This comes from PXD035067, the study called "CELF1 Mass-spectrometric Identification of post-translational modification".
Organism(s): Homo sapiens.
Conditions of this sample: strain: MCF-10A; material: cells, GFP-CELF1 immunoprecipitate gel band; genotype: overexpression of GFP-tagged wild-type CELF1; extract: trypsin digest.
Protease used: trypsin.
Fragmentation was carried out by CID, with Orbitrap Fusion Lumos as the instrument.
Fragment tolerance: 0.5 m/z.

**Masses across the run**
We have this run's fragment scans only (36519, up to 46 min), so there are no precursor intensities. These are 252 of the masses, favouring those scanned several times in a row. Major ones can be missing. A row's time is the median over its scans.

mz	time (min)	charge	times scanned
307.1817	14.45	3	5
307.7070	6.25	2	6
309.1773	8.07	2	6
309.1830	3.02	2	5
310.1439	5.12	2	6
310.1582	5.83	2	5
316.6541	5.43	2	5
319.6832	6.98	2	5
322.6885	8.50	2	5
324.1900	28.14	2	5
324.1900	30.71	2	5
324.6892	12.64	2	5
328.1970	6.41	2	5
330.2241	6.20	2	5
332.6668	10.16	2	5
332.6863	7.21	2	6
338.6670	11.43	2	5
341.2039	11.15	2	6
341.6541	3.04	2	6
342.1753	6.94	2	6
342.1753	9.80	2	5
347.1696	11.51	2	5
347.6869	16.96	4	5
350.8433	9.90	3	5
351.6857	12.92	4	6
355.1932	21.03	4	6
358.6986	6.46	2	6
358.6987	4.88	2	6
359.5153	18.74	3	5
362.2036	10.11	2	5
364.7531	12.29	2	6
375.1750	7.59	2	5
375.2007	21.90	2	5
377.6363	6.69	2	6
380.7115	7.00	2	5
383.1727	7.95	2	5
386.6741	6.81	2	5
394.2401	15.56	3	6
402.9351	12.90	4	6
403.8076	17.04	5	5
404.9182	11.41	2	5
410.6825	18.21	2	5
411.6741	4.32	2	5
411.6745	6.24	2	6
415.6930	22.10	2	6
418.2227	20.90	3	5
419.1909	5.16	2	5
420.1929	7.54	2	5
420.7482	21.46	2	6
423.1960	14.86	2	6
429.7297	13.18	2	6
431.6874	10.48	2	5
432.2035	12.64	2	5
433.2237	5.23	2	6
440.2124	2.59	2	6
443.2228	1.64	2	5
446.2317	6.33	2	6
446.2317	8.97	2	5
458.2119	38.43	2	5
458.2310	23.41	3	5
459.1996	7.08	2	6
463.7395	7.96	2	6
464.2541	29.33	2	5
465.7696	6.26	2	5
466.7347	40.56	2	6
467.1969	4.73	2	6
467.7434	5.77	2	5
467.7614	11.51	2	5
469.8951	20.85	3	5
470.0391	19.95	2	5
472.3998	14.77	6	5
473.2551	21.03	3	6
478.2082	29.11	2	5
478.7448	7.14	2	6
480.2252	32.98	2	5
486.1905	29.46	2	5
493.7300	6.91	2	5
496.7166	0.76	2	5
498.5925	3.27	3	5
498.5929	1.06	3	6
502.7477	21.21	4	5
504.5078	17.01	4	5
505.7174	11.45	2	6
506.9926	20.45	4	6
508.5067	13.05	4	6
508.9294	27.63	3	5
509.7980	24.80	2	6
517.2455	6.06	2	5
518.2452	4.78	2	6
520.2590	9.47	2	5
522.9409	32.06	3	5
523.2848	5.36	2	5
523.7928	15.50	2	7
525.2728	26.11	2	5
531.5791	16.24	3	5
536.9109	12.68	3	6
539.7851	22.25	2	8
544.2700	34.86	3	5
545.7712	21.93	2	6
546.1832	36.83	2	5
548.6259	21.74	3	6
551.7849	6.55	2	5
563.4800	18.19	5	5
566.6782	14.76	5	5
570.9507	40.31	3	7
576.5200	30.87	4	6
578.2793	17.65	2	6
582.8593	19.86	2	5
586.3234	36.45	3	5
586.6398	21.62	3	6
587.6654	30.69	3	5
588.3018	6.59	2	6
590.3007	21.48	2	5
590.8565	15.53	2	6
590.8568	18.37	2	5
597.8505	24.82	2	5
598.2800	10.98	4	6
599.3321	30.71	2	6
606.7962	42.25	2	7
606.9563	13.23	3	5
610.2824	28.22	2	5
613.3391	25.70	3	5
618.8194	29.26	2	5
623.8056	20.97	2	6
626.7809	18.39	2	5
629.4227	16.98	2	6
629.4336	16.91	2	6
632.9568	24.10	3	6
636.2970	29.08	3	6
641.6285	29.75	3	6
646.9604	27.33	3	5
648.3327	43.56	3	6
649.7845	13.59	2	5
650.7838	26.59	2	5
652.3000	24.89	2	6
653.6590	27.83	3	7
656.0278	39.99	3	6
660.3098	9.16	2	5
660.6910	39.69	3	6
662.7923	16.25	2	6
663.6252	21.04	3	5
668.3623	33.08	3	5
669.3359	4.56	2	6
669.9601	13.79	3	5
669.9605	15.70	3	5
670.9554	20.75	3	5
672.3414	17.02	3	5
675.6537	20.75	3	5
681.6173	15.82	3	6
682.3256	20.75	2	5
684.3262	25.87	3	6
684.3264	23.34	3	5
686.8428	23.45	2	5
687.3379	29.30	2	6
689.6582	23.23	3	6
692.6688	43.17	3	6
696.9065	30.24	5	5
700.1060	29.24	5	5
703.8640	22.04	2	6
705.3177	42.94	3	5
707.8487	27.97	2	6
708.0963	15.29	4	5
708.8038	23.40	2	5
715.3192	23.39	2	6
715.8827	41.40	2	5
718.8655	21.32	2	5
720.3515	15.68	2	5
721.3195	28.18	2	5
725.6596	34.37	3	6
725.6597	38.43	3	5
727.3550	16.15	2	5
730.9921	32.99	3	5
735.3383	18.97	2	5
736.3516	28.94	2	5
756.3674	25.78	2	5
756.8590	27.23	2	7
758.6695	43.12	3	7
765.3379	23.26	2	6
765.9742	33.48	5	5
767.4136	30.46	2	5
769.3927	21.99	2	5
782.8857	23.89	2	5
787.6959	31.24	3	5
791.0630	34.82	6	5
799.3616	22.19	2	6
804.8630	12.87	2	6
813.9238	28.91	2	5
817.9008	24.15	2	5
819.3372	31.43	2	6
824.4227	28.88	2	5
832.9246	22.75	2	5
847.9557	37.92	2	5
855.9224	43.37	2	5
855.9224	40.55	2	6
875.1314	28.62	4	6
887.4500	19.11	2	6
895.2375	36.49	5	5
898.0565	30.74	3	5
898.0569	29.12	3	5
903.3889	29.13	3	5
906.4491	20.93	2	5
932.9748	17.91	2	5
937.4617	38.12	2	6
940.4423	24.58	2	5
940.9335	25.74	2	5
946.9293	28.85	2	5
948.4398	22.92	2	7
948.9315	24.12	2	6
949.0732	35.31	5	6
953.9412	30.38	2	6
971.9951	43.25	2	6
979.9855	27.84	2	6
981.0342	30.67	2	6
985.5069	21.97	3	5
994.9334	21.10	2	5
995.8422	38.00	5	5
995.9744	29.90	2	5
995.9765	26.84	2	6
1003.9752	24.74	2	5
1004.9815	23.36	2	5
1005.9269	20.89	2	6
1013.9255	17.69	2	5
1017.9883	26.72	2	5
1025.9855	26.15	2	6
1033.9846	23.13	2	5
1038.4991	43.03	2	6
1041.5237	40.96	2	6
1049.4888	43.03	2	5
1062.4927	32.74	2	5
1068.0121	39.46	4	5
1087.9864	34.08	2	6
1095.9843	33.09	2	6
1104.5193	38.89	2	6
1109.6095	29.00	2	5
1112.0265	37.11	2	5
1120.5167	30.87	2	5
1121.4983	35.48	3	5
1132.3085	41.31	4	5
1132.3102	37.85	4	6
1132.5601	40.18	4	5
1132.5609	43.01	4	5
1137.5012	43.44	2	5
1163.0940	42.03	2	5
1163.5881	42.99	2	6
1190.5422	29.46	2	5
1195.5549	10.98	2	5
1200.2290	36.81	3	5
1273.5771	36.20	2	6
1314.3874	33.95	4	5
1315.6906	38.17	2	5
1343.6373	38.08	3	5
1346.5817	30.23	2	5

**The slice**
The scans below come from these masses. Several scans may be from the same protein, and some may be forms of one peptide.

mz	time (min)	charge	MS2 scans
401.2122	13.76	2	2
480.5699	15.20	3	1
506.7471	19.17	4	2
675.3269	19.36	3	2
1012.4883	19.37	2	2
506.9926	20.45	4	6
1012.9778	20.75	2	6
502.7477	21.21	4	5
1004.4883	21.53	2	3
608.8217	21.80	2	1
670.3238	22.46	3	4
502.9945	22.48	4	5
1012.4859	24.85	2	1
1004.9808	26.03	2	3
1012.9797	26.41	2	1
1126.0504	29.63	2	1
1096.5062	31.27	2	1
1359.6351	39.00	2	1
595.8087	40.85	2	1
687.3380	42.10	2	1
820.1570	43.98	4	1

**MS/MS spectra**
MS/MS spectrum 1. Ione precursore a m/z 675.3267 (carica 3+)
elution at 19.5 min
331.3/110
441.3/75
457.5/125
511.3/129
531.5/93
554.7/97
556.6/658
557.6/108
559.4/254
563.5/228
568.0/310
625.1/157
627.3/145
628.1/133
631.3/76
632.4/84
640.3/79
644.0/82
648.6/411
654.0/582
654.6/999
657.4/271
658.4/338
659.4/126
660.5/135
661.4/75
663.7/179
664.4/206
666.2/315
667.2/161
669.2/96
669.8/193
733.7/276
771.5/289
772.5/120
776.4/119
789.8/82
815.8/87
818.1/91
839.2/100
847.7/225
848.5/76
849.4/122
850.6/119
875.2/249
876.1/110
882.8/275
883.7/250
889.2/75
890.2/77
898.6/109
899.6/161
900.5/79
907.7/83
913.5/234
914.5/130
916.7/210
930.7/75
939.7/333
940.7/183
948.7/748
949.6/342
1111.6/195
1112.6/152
Labelled peaks:
331.3,y(3)
559.4,y(5)
771.5,y(7)
899.6,y(8)
1111.6,y(10)
556.6,y(10)^2
625.1,y(11)^2
818.1,y(15)^2
875.2,y(16)^2
948.7,y(17)^2
776.4,b(7)
913.5,b(8)
457.5,b(8)^2
563.5,b(10)^2
627.3,b(11)^2
733.7,b(13)^2
847.7,b(15)^2
939.7,b(17)^2
657.4,y(6)-NH3
930.7,b(17)-H2O^2
789.8,y(14)^2 or b(14)^2
772.5,y(7)+i
900.5,y(8)+i
914.5,b(8)+i
1112.6,y(10)+i
Sequence: KM(ox)NGTLDHPDQPDLDAIK
How sure: 0.99

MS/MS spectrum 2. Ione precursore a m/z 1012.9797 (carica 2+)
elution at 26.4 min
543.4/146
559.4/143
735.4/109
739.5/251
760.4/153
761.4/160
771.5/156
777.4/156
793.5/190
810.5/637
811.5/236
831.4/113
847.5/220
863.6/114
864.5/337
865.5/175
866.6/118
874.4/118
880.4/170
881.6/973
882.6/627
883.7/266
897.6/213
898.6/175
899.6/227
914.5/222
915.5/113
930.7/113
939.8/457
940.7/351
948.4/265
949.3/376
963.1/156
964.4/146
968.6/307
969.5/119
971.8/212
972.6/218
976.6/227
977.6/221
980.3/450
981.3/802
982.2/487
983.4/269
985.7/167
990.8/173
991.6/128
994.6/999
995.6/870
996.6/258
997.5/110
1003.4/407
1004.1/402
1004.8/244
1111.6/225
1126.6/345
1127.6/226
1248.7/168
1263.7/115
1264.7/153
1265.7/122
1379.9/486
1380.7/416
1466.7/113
Labelled peaks:
559.4,y(5)
771.5,y(7)
899.6,y(8)
1111.6,y(10)
1248.7,y(11)
949.3,y(17)^2
777.4,b(7)
914.5,b(8)
1126.6,b(10)
1466.7,b(13)
760.4,b(7)-NH3
1004.1,precursor-H2O^2
915.5,b(8)+i
1127.6,b(10)+i
Sequence: KM(ox)N(deam)GTLDHPDQPDLDAIK
How sure: 0.35
Runners-up: anything else (0.65)

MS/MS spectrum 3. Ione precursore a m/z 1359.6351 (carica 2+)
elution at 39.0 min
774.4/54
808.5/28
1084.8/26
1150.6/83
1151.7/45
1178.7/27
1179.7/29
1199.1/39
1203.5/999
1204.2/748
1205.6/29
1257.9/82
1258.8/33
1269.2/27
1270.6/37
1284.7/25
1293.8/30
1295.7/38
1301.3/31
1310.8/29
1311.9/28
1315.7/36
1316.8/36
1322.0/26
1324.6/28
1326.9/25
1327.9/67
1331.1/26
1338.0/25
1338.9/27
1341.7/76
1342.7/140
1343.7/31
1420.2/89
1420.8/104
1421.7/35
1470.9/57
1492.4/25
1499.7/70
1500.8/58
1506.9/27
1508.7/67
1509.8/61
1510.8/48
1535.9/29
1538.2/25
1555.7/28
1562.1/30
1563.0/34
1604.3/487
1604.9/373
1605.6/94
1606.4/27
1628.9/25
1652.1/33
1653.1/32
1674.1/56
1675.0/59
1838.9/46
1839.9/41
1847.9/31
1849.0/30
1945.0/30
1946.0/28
Labelled peaks: no ion series assigned
Sequence: none found

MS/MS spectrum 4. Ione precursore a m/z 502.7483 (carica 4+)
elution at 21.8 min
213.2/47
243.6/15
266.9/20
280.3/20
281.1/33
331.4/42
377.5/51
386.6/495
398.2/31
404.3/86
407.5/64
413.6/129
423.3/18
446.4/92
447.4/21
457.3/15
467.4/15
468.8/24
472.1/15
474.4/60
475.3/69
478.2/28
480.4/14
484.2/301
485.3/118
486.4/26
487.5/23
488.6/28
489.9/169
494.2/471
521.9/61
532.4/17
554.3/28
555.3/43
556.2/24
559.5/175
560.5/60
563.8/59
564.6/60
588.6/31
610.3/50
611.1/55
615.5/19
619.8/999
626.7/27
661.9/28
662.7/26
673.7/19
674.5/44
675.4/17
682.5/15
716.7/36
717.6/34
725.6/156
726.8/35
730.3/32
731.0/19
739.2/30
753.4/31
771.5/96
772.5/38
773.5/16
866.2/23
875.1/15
Relative to scan 1, this peptide measures about 15.99 Da lighter. Shared peaks include scan 1's y(3), y(5) and y(7). Shifted by that mass, divided by the ion's charge: scan 1's b(10)^2 to 555.3, b(13)^2 to 725.6.
Labelled peaks:
331.4,y(3)
446.4,y(4)
559.5,y(5)
674.5,y(6)
771.5,y(7)
386.6,y(7)^2
739.2,y(13)^2
555.3,b(10)^2
413.6,b(11)^3
725.6,b(13)^2
484.2,b(13)^3
753.4,y(7)-H2O
447.4,y(4)+i
560.5,y(5)+i
675.4,y(6)+i
772.5,y(7)+i
Sequence: KMNGTLDHPDQPDLDAIK
How sure: 0.99

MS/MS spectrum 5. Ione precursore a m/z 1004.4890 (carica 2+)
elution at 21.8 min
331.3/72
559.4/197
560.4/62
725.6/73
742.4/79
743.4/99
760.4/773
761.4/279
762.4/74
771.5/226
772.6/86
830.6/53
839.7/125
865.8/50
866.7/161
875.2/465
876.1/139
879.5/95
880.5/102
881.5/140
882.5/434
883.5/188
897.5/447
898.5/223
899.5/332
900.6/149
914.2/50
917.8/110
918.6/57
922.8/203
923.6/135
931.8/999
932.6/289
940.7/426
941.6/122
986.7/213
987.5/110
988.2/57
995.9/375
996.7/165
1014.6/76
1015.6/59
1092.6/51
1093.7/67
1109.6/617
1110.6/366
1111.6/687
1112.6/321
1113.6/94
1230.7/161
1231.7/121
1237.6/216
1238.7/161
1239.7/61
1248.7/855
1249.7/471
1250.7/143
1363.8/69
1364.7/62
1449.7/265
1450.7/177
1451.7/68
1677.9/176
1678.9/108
The same neutral mass as scan 4, at another charge and at about the same time. The peaks in common include that scan's b(13)^2, y(3), y(5) and y(7).
Labelled peaks:
331.3,y(3)
559.4,y(5)
771.5,y(7)
899.5,y(8)
1014.6,y(9)
1111.6,y(10)
1248.7,y(11)
1363.8,y(12)
940.7,y(17)^2
760.4,b(7)
897.5,b(8)
1109.6,b(10)
1237.6,b(11)
1449.7,b(13)
725.6,b(13)^2
1677.9,b(15)
839.7,b(15)^2
881.5,y(8)-H2O
882.5,y(8)-NH3
1093.7,y(10)-H2O
1230.7,y(11)-H2O
742.4,b(7)-H2O
743.4,b(7)-NH3
879.5,b(8)-H2O
880.5,b(8)-NH3
1092.6,b(10)-NH3
875.2,y(16)^2 or b(16)^2
931.8,b(17)^2 or y(17)-H2O^2
995.9,precursor-H2O^2
560.4,y(5)+i
761.4,b(7)+i
772.6,y(7)+i
883.5,y(8)-NH3+i
898.5,b(8)+i
900.6,y(8)+i
1015.6,y(9)+i
1110.6,b(10)+i
1112.6,y(10)+i
1238.7,b(11)+i
1249.7,y(11)+i
1364.7,y(12)+i
1450.7,b(13)+i
1678.9,b(15)+i
Sequence: KMNGTLDHPDQPDLDAIK
How sure: 0.99

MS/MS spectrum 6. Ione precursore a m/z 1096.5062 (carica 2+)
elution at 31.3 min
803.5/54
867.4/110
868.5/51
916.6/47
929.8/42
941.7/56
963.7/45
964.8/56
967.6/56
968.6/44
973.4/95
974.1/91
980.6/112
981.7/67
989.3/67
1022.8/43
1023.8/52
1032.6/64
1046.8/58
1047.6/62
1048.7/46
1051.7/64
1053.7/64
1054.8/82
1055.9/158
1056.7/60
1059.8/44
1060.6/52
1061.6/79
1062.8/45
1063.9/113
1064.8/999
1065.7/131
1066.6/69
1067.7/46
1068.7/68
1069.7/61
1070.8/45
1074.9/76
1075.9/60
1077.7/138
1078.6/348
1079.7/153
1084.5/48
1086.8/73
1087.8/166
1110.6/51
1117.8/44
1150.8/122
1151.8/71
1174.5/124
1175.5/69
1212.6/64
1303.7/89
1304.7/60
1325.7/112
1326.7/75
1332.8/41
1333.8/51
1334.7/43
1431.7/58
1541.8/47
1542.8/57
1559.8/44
Labelled peaks:
867.4,y(7)
980.6,y(8)
1174.5,y(10)
1303.7,y(11)
1431.7,y(12)
1559.8,y(13)
973.4,y(16)^2
1212.6,b(10)
1325.7,b(11)
1542.8,y(13)-NH3
1087.8,precursor-H2O^2
868.5,y(7)+i
981.7,y(8)+i
1175.5,y(10)+i
1304.7,y(11)+i
1326.7,b(11)+i
Sequence: VFSWLQQEGHLSEEEM(ox)AR
How sure: 0.99

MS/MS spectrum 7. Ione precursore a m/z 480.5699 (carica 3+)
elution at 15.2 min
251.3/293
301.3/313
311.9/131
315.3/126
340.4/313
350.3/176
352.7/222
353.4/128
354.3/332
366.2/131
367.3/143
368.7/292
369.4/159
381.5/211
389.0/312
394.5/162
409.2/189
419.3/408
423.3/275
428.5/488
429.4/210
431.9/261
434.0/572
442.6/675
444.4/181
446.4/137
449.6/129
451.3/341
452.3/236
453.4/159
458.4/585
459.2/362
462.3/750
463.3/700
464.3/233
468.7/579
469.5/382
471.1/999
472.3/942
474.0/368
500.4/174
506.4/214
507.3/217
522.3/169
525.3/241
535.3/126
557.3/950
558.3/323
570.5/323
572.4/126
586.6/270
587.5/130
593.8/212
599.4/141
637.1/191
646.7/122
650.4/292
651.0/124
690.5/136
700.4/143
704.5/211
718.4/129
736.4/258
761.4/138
Labelled peaks:
301.3,y(3)
500.4,y(5)
557.3,y(6)
704.5,y(7)
761.4,y(8)
381.5,y(8)^2
458.4,y(10)^2
535.3,y(12)^2
525.3,b(7)
311.9,b(8)^2
340.4,b(9)^2
736.4,b(10)
368.7,b(10)^2
442.6,b(11)^2
471.1,b(12)^2
506.4,b(13)^2
570.5,b(14)^2
558.3,y(6)+i
Sequence: QGAGGPGPGGFGAQGPK
How sure: 0.99

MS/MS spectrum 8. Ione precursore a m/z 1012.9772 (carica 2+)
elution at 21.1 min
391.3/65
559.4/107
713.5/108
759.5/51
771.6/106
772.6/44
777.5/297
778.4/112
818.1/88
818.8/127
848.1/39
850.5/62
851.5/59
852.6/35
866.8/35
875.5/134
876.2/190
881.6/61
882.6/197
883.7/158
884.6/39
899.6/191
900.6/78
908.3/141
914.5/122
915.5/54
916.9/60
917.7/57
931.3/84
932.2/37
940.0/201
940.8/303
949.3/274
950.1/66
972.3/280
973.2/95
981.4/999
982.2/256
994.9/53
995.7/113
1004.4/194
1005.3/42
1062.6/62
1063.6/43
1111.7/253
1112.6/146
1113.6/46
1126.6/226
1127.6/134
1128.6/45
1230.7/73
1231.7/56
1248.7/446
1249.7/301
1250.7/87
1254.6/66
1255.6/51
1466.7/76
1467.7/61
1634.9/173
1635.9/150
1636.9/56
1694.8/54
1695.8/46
Compared with scan 1, this peptide measures about 0.98 Da heavier. Shared peaks include scan 1's y(5), y(7), y(8), y(10), y(15)^2 and y(16)^2.
Labelled peaks:
559.4,y(5)
771.6,y(7)
899.6,y(8)
1111.7,y(10)
1248.7,y(11)
1634.9,y(15)
818.1,y(15)^2
875.5,y(16)^2
949.3,y(17)^2
391.3,b(3)
777.5,b(7)
914.5,b(8)
1126.6,b(10)
1254.6,b(11)
1466.7,b(13)
1694.8,b(15)
881.6,y(8)-H2O
882.6,y(8)-NH3
1230.7,y(11)-H2O
759.5,b(7)-H2O
940.0,b(17)^2 or y(17)-H2O^2
1004.4,precursor-H2O^2
772.6,y(7)+i
778.4,b(7)+i
900.6,y(8)+i
915.5,b(8)+i
1112.6,y(10)+i
1127.6,b(10)+i
1249.7,y(11)+i
1255.6,b(11)+i
1467.7,b(13)+i
1635.9,y(15)+i
1695.8,b(15)+i
Sequence: KM(ox)N(deam)GTLDHPDQPDLDAIK
How sure: 0.98

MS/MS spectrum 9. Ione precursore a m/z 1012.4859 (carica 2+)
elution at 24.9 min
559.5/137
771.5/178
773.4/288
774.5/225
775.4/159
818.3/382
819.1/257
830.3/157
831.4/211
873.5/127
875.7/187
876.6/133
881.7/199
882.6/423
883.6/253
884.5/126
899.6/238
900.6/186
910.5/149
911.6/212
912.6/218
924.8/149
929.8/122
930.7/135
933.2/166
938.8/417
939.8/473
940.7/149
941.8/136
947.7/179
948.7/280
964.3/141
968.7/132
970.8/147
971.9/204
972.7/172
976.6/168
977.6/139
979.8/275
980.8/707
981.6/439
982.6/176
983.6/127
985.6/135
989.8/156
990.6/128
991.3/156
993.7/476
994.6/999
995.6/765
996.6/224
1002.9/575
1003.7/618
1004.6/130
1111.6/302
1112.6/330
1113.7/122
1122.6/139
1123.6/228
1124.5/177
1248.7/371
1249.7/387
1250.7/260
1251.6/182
The same neutral mass as scan 1, in a different charge state, but 5 min later. Shared peaks include scan 1's y(5), y(7), y(8), y(10), y(15)^2 and y(17)^2.
Labelled peaks:
559.5,y(5)
771.5,y(7)
899.6,y(8)
1111.6,y(10)
1248.7,y(11)
818.3,y(15)^2
948.7,y(17)^2
939.8,b(17)^2 or y(17)-H2O^2
1003.7,precursor-H2O^2
Sequence: KM(ox)NGTLDHPDQPDLDAIK
How sure: 0.98

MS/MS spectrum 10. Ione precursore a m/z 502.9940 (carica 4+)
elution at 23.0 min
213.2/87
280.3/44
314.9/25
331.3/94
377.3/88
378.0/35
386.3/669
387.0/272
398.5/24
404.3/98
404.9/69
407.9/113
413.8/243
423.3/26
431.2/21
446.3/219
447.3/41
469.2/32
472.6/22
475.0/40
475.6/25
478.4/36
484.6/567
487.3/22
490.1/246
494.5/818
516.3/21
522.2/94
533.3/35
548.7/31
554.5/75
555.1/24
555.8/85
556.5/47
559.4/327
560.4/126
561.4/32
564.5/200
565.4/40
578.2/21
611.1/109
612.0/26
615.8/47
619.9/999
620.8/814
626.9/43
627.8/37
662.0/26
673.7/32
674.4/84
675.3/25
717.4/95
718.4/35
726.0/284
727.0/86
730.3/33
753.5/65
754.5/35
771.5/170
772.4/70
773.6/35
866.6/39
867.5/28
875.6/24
Relative to scan 4, this peptide measures about 0.98 Da heavier. Shared peaks include that scan's b(13)^2, b(13)^3, y(3), y(4), y(5), y(6), y(7) and y(7)^2.
Labelled peaks:
331.3,y(3)
446.3,y(4)
559.4,y(5)
674.4,y(6)
771.5,y(7)
386.3,y(7)^2
533.3,b(5)
555.8,b(10)^2
619.9,b(11)^2
413.8,b(11)^3
726.0,b(13)^2
484.6,b(13)^3
522.2,b(14)^3
404.3,a(4)
447.3,y(4)+i
560.4,y(5)+i
675.3,y(6)+i
772.4,y(7)+i
Sequence: KMN(deam)GTLDHPDQPDLDAIK
How sure: 0.80
Runners-up: anything else (0.20)

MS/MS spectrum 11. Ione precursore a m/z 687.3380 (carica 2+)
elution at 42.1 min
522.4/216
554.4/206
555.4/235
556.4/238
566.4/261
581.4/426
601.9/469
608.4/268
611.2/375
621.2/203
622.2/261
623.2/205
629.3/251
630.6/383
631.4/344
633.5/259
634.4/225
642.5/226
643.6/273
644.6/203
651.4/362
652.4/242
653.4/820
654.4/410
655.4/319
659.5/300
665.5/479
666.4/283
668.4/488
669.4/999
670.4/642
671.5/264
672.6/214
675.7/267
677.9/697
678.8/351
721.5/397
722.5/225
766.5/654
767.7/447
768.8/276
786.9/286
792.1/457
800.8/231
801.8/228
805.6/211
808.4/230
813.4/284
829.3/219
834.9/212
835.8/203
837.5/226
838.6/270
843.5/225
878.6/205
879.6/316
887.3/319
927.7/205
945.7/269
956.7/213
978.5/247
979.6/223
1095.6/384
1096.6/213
Labelled peaks:
566.4,y(4)
653.4,y(5)
766.5,y(6)
879.6,y(7)
1095.6,y(9)
608.4,b(5)
721.5,b(6)
808.4,b(7)
654.4,y(5)+i
722.5,b(6)+i
1096.6,y(9)+i
Sequence: MFSELLSDYIR
How sure: 0.99

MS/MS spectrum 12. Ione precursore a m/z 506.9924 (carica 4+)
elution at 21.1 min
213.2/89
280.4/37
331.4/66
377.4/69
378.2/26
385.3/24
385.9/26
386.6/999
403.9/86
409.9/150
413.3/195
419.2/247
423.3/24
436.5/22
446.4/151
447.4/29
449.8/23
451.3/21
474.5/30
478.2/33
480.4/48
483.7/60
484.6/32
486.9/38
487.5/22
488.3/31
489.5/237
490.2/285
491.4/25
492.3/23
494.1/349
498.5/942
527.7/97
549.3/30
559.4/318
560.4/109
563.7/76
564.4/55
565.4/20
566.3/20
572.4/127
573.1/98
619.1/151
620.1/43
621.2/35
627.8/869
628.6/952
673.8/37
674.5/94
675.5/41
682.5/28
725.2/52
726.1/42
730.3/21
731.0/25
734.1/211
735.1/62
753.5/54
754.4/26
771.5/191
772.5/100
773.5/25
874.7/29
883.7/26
Compared with scan 1, this peptide measures about 0.98 Da heavier. Recurring here: scan 1's b(11)^2, b(13)^2, y(3), y(5) and y(7).
Labelled peaks:
331.4,y(3)
446.4,y(4)
559.4,y(5)
674.5,y(6)
771.5,y(7)
386.6,y(7)^2
682.5,y(12)^2
549.3,b(5)
627.8,b(11)^2
419.2,b(11)^3
734.1,b(13)^2
527.7,b(14)^3
883.7,b(16)^2
619.1,b(11)-H2O^2
447.4,y(4)+i
560.4,y(5)+i
675.5,y(6)+i
772.5,y(7)+i
Sequence: KM(ox)N(deam)GTLDHPDQPDLDAIK
How sure: 0.85
Runners-up: anything else (0.15)

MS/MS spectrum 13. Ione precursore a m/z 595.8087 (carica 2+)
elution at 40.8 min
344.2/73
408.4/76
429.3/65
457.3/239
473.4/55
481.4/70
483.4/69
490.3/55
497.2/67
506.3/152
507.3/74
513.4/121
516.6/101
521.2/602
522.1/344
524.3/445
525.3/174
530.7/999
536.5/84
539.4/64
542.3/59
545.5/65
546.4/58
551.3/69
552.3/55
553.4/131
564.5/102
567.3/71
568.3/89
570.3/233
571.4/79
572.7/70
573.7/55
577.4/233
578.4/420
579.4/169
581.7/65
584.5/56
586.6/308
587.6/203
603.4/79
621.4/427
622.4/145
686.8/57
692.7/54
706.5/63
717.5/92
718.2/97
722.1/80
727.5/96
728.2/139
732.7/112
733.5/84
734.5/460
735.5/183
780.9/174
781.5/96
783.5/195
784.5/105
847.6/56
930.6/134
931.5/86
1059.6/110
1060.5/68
Labelled peaks:
408.4,y(3)
564.5,y(4)
621.4,y(5)
734.5,y(6)
847.6,y(7)
481.4,y(8)^2
344.2,b(3)
457.3,b(4)
570.3,b(5)
783.5,b(7)
930.6,b(8)
1059.6,b(9)
530.7,b(9)^2
603.4,y(5)-H2O
553.4,b(5)-NH3
429.3,a(4)
542.3,a(5)
586.6,precursor-H2O^2
571.4,b(5)+i
622.4,y(5)+i
735.5,y(6)+i
784.5,b(7)+i
931.5,b(8)+i
1060.5,b(9)+i
Sequence: DNNLLGRFEL
How sure: 0.99

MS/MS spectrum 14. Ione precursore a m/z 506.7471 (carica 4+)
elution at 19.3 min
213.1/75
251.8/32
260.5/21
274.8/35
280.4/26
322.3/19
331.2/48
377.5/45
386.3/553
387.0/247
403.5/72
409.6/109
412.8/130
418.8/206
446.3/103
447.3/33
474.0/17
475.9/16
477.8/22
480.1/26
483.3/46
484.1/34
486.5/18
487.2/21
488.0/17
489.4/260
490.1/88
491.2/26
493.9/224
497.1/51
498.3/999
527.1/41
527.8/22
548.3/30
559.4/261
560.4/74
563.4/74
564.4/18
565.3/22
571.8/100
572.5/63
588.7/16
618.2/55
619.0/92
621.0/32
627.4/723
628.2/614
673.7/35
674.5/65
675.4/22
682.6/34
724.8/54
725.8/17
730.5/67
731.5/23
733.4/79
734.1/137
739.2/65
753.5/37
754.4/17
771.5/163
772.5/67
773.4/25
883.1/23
The same neutral mass as scan 1, in a different charge state and at about the same time. Recurring here: scan 1's b(10)^2, b(11)^2, b(13)^2, y(5) and y(7).
Labelled peaks:
446.3,y(4)
559.4,y(5)
674.5,y(6)
771.5,y(7)
386.3,y(7)^2
682.6,y(12)^2
548.3,b(5)
563.4,b(10)^2
627.4,b(11)^2
418.8,b(11)^3
733.4,b(13)^2
489.4,b(13)^3
883.1,b(16)^2
753.5,y(7)-H2O
560.4,y(5)+i
675.4,y(6)+i
754.4,y(7)-H2O+i
772.5,y(7)+i
Sequence: KM(ox)NGTLDHPDQPDLDAIK
How sure: 0.99

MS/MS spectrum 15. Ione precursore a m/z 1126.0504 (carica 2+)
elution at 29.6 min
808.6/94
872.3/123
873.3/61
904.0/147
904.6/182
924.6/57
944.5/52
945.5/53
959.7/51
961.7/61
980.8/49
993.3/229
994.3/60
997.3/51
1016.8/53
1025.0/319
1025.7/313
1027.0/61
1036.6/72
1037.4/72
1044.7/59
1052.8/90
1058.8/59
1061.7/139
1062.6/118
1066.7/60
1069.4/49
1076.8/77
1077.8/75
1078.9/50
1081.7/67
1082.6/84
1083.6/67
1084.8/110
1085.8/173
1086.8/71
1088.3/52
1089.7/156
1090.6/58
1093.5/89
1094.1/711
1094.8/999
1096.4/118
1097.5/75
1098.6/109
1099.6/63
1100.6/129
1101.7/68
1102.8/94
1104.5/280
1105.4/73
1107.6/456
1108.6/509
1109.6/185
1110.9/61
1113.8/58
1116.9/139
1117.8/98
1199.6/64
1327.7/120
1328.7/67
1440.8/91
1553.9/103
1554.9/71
Labelled peaks:
808.6,y(7)
1100.6,y(9)
1199.6,y(10)
1327.7,y(11)
1440.8,y(12)
1553.9,y(13)
904.0,y(16)^2
1025.0,y(18)^2
924.6,b(9)
1082.6,y(19)^2 or y(9)-H2O
1101.7,y(9)+i
1328.7,y(11)+i
1554.9,y(13)+i
Sequence: SDNQPGVLIQVYEGERAM(ox)TK
How sure: 0.90

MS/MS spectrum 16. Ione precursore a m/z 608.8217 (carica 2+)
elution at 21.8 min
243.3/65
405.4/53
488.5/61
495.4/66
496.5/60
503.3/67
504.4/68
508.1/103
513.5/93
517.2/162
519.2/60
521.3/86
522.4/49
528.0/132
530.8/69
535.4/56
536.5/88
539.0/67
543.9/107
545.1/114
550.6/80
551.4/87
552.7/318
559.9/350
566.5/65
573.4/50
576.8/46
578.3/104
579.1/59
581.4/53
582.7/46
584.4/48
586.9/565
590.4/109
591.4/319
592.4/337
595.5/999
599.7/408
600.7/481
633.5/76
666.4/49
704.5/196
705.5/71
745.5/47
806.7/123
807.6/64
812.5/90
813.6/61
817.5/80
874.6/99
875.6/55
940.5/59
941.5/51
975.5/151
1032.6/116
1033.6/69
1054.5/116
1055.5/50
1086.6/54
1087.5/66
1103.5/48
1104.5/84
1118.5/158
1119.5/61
Labelled peaks:
405.4,y(3)
504.4,y(4)
633.5,y(5)
704.5,y(6)
817.5,y(7)
1032.6,y(9)
517.2,y(9)^2
573.4,y(10)^2
513.5,b(5)
584.4,b(6)
812.5,b(8)
508.1,y(9)-H2O^2
495.4,b(5)-H2O
566.5,b(6)-H2O
599.7,precursor-H2O^2
600.7,precursor-NH3^2
705.5,y(6)+i
813.6,b(8)+i
1033.6,y(9)+i
Sequence: ALSQLAEVEEK
How sure: 0.99

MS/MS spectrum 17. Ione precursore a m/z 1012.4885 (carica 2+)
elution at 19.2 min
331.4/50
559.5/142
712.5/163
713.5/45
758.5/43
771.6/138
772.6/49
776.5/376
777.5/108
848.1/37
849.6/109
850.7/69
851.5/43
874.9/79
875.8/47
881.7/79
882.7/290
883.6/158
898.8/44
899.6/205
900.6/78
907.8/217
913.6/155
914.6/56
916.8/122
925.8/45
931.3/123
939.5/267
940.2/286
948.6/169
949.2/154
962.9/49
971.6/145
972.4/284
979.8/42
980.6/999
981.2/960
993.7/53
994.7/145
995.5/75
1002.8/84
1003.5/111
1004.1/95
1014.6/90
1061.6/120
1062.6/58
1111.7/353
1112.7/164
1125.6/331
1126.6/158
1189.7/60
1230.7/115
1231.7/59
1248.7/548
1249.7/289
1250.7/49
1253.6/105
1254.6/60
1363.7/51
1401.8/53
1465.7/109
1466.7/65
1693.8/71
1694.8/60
Same neutral mass as scan 1, in a different charge state and at about the same time. The peaks in common include that scan's b(7), b(8), y(3), y(5), y(7), y(8), y(10) and y(17)^2.
Labelled peaks:
331.4,y(3)
559.5,y(5)
771.6,y(7)
899.6,y(8)
1014.6,y(9)
1111.7,y(10)
1248.7,y(11)
1363.7,y(12)
948.6,y(17)^2
776.5,b(7)
913.6,b(8)
1125.6,b(10)
1253.6,b(11)
1465.7,b(13)
1693.8,b(15)
881.7,y(8)-H2O
1230.7,y(11)-H2O
758.5,b(7)-H2O
939.5,b(17)^2 or y(17)-H2O^2
1003.5,precursor-H2O^2
772.6,y(7)+i
777.5,b(7)+i
900.6,y(8)+i
914.6,b(8)+i
1112.7,y(10)+i
1126.6,b(10)+i
1249.7,y(11)+i
1254.6,b(11)+i
1466.7,b(13)+i
1694.8,b(15)+i
Sequence: KM(ox)NGTLDHPDQPDLDAIK
How sure: 0.99

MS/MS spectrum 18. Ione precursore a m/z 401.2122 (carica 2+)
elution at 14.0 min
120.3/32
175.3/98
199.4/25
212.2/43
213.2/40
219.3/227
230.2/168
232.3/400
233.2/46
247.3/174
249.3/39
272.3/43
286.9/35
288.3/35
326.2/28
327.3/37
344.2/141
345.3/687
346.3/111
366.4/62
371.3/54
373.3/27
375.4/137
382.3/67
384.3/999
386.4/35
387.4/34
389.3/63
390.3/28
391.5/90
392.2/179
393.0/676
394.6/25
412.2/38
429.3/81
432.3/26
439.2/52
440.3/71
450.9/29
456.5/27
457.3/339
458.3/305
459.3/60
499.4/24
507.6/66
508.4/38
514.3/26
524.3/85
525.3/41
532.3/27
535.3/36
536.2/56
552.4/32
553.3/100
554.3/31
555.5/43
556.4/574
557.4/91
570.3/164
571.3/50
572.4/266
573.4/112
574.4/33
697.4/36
Compared with scan 13, this peptide measures about 389.19 Da lighter. The peaks in common include scan 13's b(3), b(4) and b(5). Moved by the same mass: scan 13's y(4) to 175.3 (y(1) here), y(5) to 232.3 (y(2) here), y(6) to 345.3 (y(3) here), y(7) to 458.3 (y(4) here).
Labelled peaks:
175.3,y(1)
232.3,y(2)
345.3,y(3)
458.3,y(4)
572.4,y(5)
230.2,b(2)
344.2,b(3)
457.3,b(4)
570.3,b(5)
212.2,b(2)-H2O
326.2,b(3)-H2O
439.2,b(4)-H2O
440.3,b(4)-NH3
552.4,b(5)-H2O
553.3,b(5)-NH3
429.3,a(4)
392.2,precursor-H2O^2
459.3,y(4)+i
554.3,b(5)-NH3+i
571.3,b(5)+i
573.4,y(5)+i
Sequence: DNNLLGR
How sure: 0.95

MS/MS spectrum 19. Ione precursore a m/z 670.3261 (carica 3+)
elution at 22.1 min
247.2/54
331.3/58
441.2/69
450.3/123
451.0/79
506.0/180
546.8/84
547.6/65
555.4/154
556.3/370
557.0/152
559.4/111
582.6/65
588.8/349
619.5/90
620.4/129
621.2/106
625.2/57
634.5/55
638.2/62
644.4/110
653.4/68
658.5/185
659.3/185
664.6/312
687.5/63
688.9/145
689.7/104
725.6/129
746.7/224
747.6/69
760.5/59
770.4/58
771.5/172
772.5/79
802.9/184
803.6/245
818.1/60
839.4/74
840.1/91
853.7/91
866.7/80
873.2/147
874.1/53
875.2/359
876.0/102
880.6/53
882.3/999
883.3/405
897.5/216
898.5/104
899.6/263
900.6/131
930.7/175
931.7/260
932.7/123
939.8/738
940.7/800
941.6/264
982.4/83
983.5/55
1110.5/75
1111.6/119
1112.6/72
Labelled peaks:
331.3,y(3)
559.4,y(5)
771.5,y(7)
899.6,y(8)
450.3,y(8)^2
1111.6,y(10)
556.3,y(10)^2
625.2,y(11)^2
818.1,y(15)^2
940.7,y(17)^2
760.5,b(7)
897.5,b(8)
555.4,b(10)^2
619.5,b(11)^2
725.6,b(13)^2
839.4,b(15)^2
880.6,b(8)-NH3
875.2,y(16)^2 or b(16)^2
931.7,b(17)^2 or y(17)-H2O^2
772.5,y(7)+i
898.5,b(8)+i
900.6,y(8)+i
1112.6,y(10)+i
Sequence: KMNGTLDHPDQPDLDAIK as its M+1 isotope
How sure: 0.45
Runners-up: KMN(deam)GTLDHPDQPDLDAIK (0.40); anything else (0.15)

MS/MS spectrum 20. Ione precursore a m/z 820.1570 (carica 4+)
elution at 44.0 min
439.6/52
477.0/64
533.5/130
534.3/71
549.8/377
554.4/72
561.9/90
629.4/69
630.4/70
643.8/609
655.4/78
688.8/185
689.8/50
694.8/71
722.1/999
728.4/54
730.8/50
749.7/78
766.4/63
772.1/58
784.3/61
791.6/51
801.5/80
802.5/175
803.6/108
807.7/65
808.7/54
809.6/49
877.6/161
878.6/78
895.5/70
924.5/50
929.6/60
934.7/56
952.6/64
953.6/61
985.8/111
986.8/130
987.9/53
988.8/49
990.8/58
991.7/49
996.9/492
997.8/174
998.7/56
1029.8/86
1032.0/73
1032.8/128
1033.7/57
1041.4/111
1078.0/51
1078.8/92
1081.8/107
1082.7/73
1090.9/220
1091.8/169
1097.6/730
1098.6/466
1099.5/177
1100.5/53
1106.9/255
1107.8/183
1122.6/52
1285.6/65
Labelled peaks:
766.4,y(6)
1097.6,y(9)
549.8,y(9)^2
996.9,y(18)^2
1078.8,y(19)^2
1106.9,y(20)^2
952.6,b(8)
533.5,b(9)^2
1122.6,b(10)
561.9,b(10)^2
1285.6,b(11)
643.8,b(11)^2
1041.4,b(19)^2
1090.9,b(20)^2
1032.8,b(19)-H2O^2
1098.6,y(9)+i
Sequence: M(ox)KEIAEAYLGYPVTN(deam)AVITVPAYFNDSQR
How sure: 0.40
Runners-up: M(ox)KEIAEAYLGYPVTNAVITVPAYFNDSQR as its M+1 isotope (0.40); anything else (0.20)
Either deamidation, or the instrument picked a heavier isotope.

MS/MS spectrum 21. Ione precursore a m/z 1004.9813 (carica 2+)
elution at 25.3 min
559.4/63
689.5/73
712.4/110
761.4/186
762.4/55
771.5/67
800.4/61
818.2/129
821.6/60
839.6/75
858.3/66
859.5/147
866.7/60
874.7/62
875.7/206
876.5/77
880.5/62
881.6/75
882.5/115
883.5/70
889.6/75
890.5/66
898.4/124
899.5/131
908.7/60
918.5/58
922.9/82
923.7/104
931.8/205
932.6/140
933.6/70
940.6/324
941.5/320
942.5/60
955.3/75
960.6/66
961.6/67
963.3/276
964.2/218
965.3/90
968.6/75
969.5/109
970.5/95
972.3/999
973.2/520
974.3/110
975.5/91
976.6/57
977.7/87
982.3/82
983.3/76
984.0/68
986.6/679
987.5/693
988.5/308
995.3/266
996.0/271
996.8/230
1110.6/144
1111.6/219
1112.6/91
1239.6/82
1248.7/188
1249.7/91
Compared with scan 5, the neutral mass is about 0.98 Da heavier. The peaks in common include scan 5's y(5), y(7), y(8), y(10) and y(11).
Labelled peaks:
559.4,y(5)
771.5,y(7)
899.5,y(8)
1111.6,y(10)
1248.7,y(11)
818.2,y(15)^2
761.4,b(7)
898.4,b(8)
1110.6,b(10)
882.5,y(8)-NH3
880.5,b(8)-H2O
875.7,y(16)^2 or b(16)^2
996.0,precursor-H2O^2
762.4,b(7)+i
883.5,y(8)-NH3+i
1112.6,y(10)+i
1249.7,y(11)+i
Sequence: KMN(deam)GTLDHPDQPDLDAIK
How sure: 0.70
Runners-up: anything else (0.30)

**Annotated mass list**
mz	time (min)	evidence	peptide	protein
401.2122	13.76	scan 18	DNNLLGR	HSPA1A (or a close relative)
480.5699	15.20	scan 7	QGAGGPGPGGFGAQGPK	HSPA1A
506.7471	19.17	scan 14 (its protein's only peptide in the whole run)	KM(ox)NGTLDHPDQPDLDAIK	CELF1 (rests on one peptide)
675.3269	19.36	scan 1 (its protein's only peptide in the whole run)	KM(ox)NGTLDHPDQPDLDAIK	CELF1 (rests on one peptide)
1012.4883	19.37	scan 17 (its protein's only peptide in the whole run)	KM(ox)NGTLDHPDQPDLDAIK	CELF1 (rests on one peptide)
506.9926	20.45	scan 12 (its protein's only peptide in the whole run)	KM(ox)N(deam)GTLDHPDQPDLDAIK	CELF1 (rests on one peptide)
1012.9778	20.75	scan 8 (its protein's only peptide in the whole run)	KM(ox)N(deam)GTLDHPDQPDLDAIK	CELF1 (rests on one peptide)
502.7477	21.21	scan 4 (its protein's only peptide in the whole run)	KMNGTLDHPDQPDLDAIK	CELF1 (rests on one peptide)
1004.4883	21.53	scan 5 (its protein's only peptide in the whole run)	KMNGTLDHPDQPDLDAIK	CELF1 (rests on one peptide)
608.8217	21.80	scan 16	ALSQLAEVEEK	SNX2 (or a close relative)
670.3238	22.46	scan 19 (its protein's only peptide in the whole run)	KMNGTLDHPDQPDLDAIK as its M+1 isotope (modification uncertain)	CELF1 (rests on one peptide)
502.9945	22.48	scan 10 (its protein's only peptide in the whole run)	KMN(deam)GTLDHPDQPDLDAIK (uncertain)	CELF1, if the peptide is right (rests on one peptide)
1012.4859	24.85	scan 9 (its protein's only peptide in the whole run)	KM(ox)NGTLDHPDQPDLDAIK	CELF1 (rests on one peptide)
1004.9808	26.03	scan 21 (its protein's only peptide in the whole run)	KMN(deam)GTLDHPDQPDLDAIK (uncertain)	CELF1, if the peptide is right (rests on one peptide)
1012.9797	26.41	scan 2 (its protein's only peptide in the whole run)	KM(ox)N(deam)GTLDHPDQPDLDAIK (only a guess)	CELF1, if the peptide is right (rests on one peptide)
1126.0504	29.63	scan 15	SDNQPGVLIQVYEGERAM(ox)TK	HSPA1A (or a close relative)
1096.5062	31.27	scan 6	VFSWLQQEGHLSEEEM(ox)AR	GART
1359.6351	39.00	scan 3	not assigned	-
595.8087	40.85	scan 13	DNNLLGRFEL	HSPA1A (or a close relative)
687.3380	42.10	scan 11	MFSELLSDYIR	SNX2
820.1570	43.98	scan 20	M(ox)KEIAEAYLGYPVTN(deam)AVITVPAYFNDSQR (only a guess)	HSPA1A, if the peptide is right

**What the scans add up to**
- Scans 7, 13, 15 and 18: 4 peptides of Heat shock 70 kDa protein 1A (HSPA1A, P0DMV8). These scans cover residues 432-461 and 612-628 of its 641 residues. 3 of the peptides could also come from a close relative. Scan 20 may belong here too.
- Scans 11 and 16: 2 peptides of Sorting nexin-2 (SNX2, O60749). These scans cover residues 363-373 and 388-398 of its 519 residues. 1 of the peptides could also come from a close relative.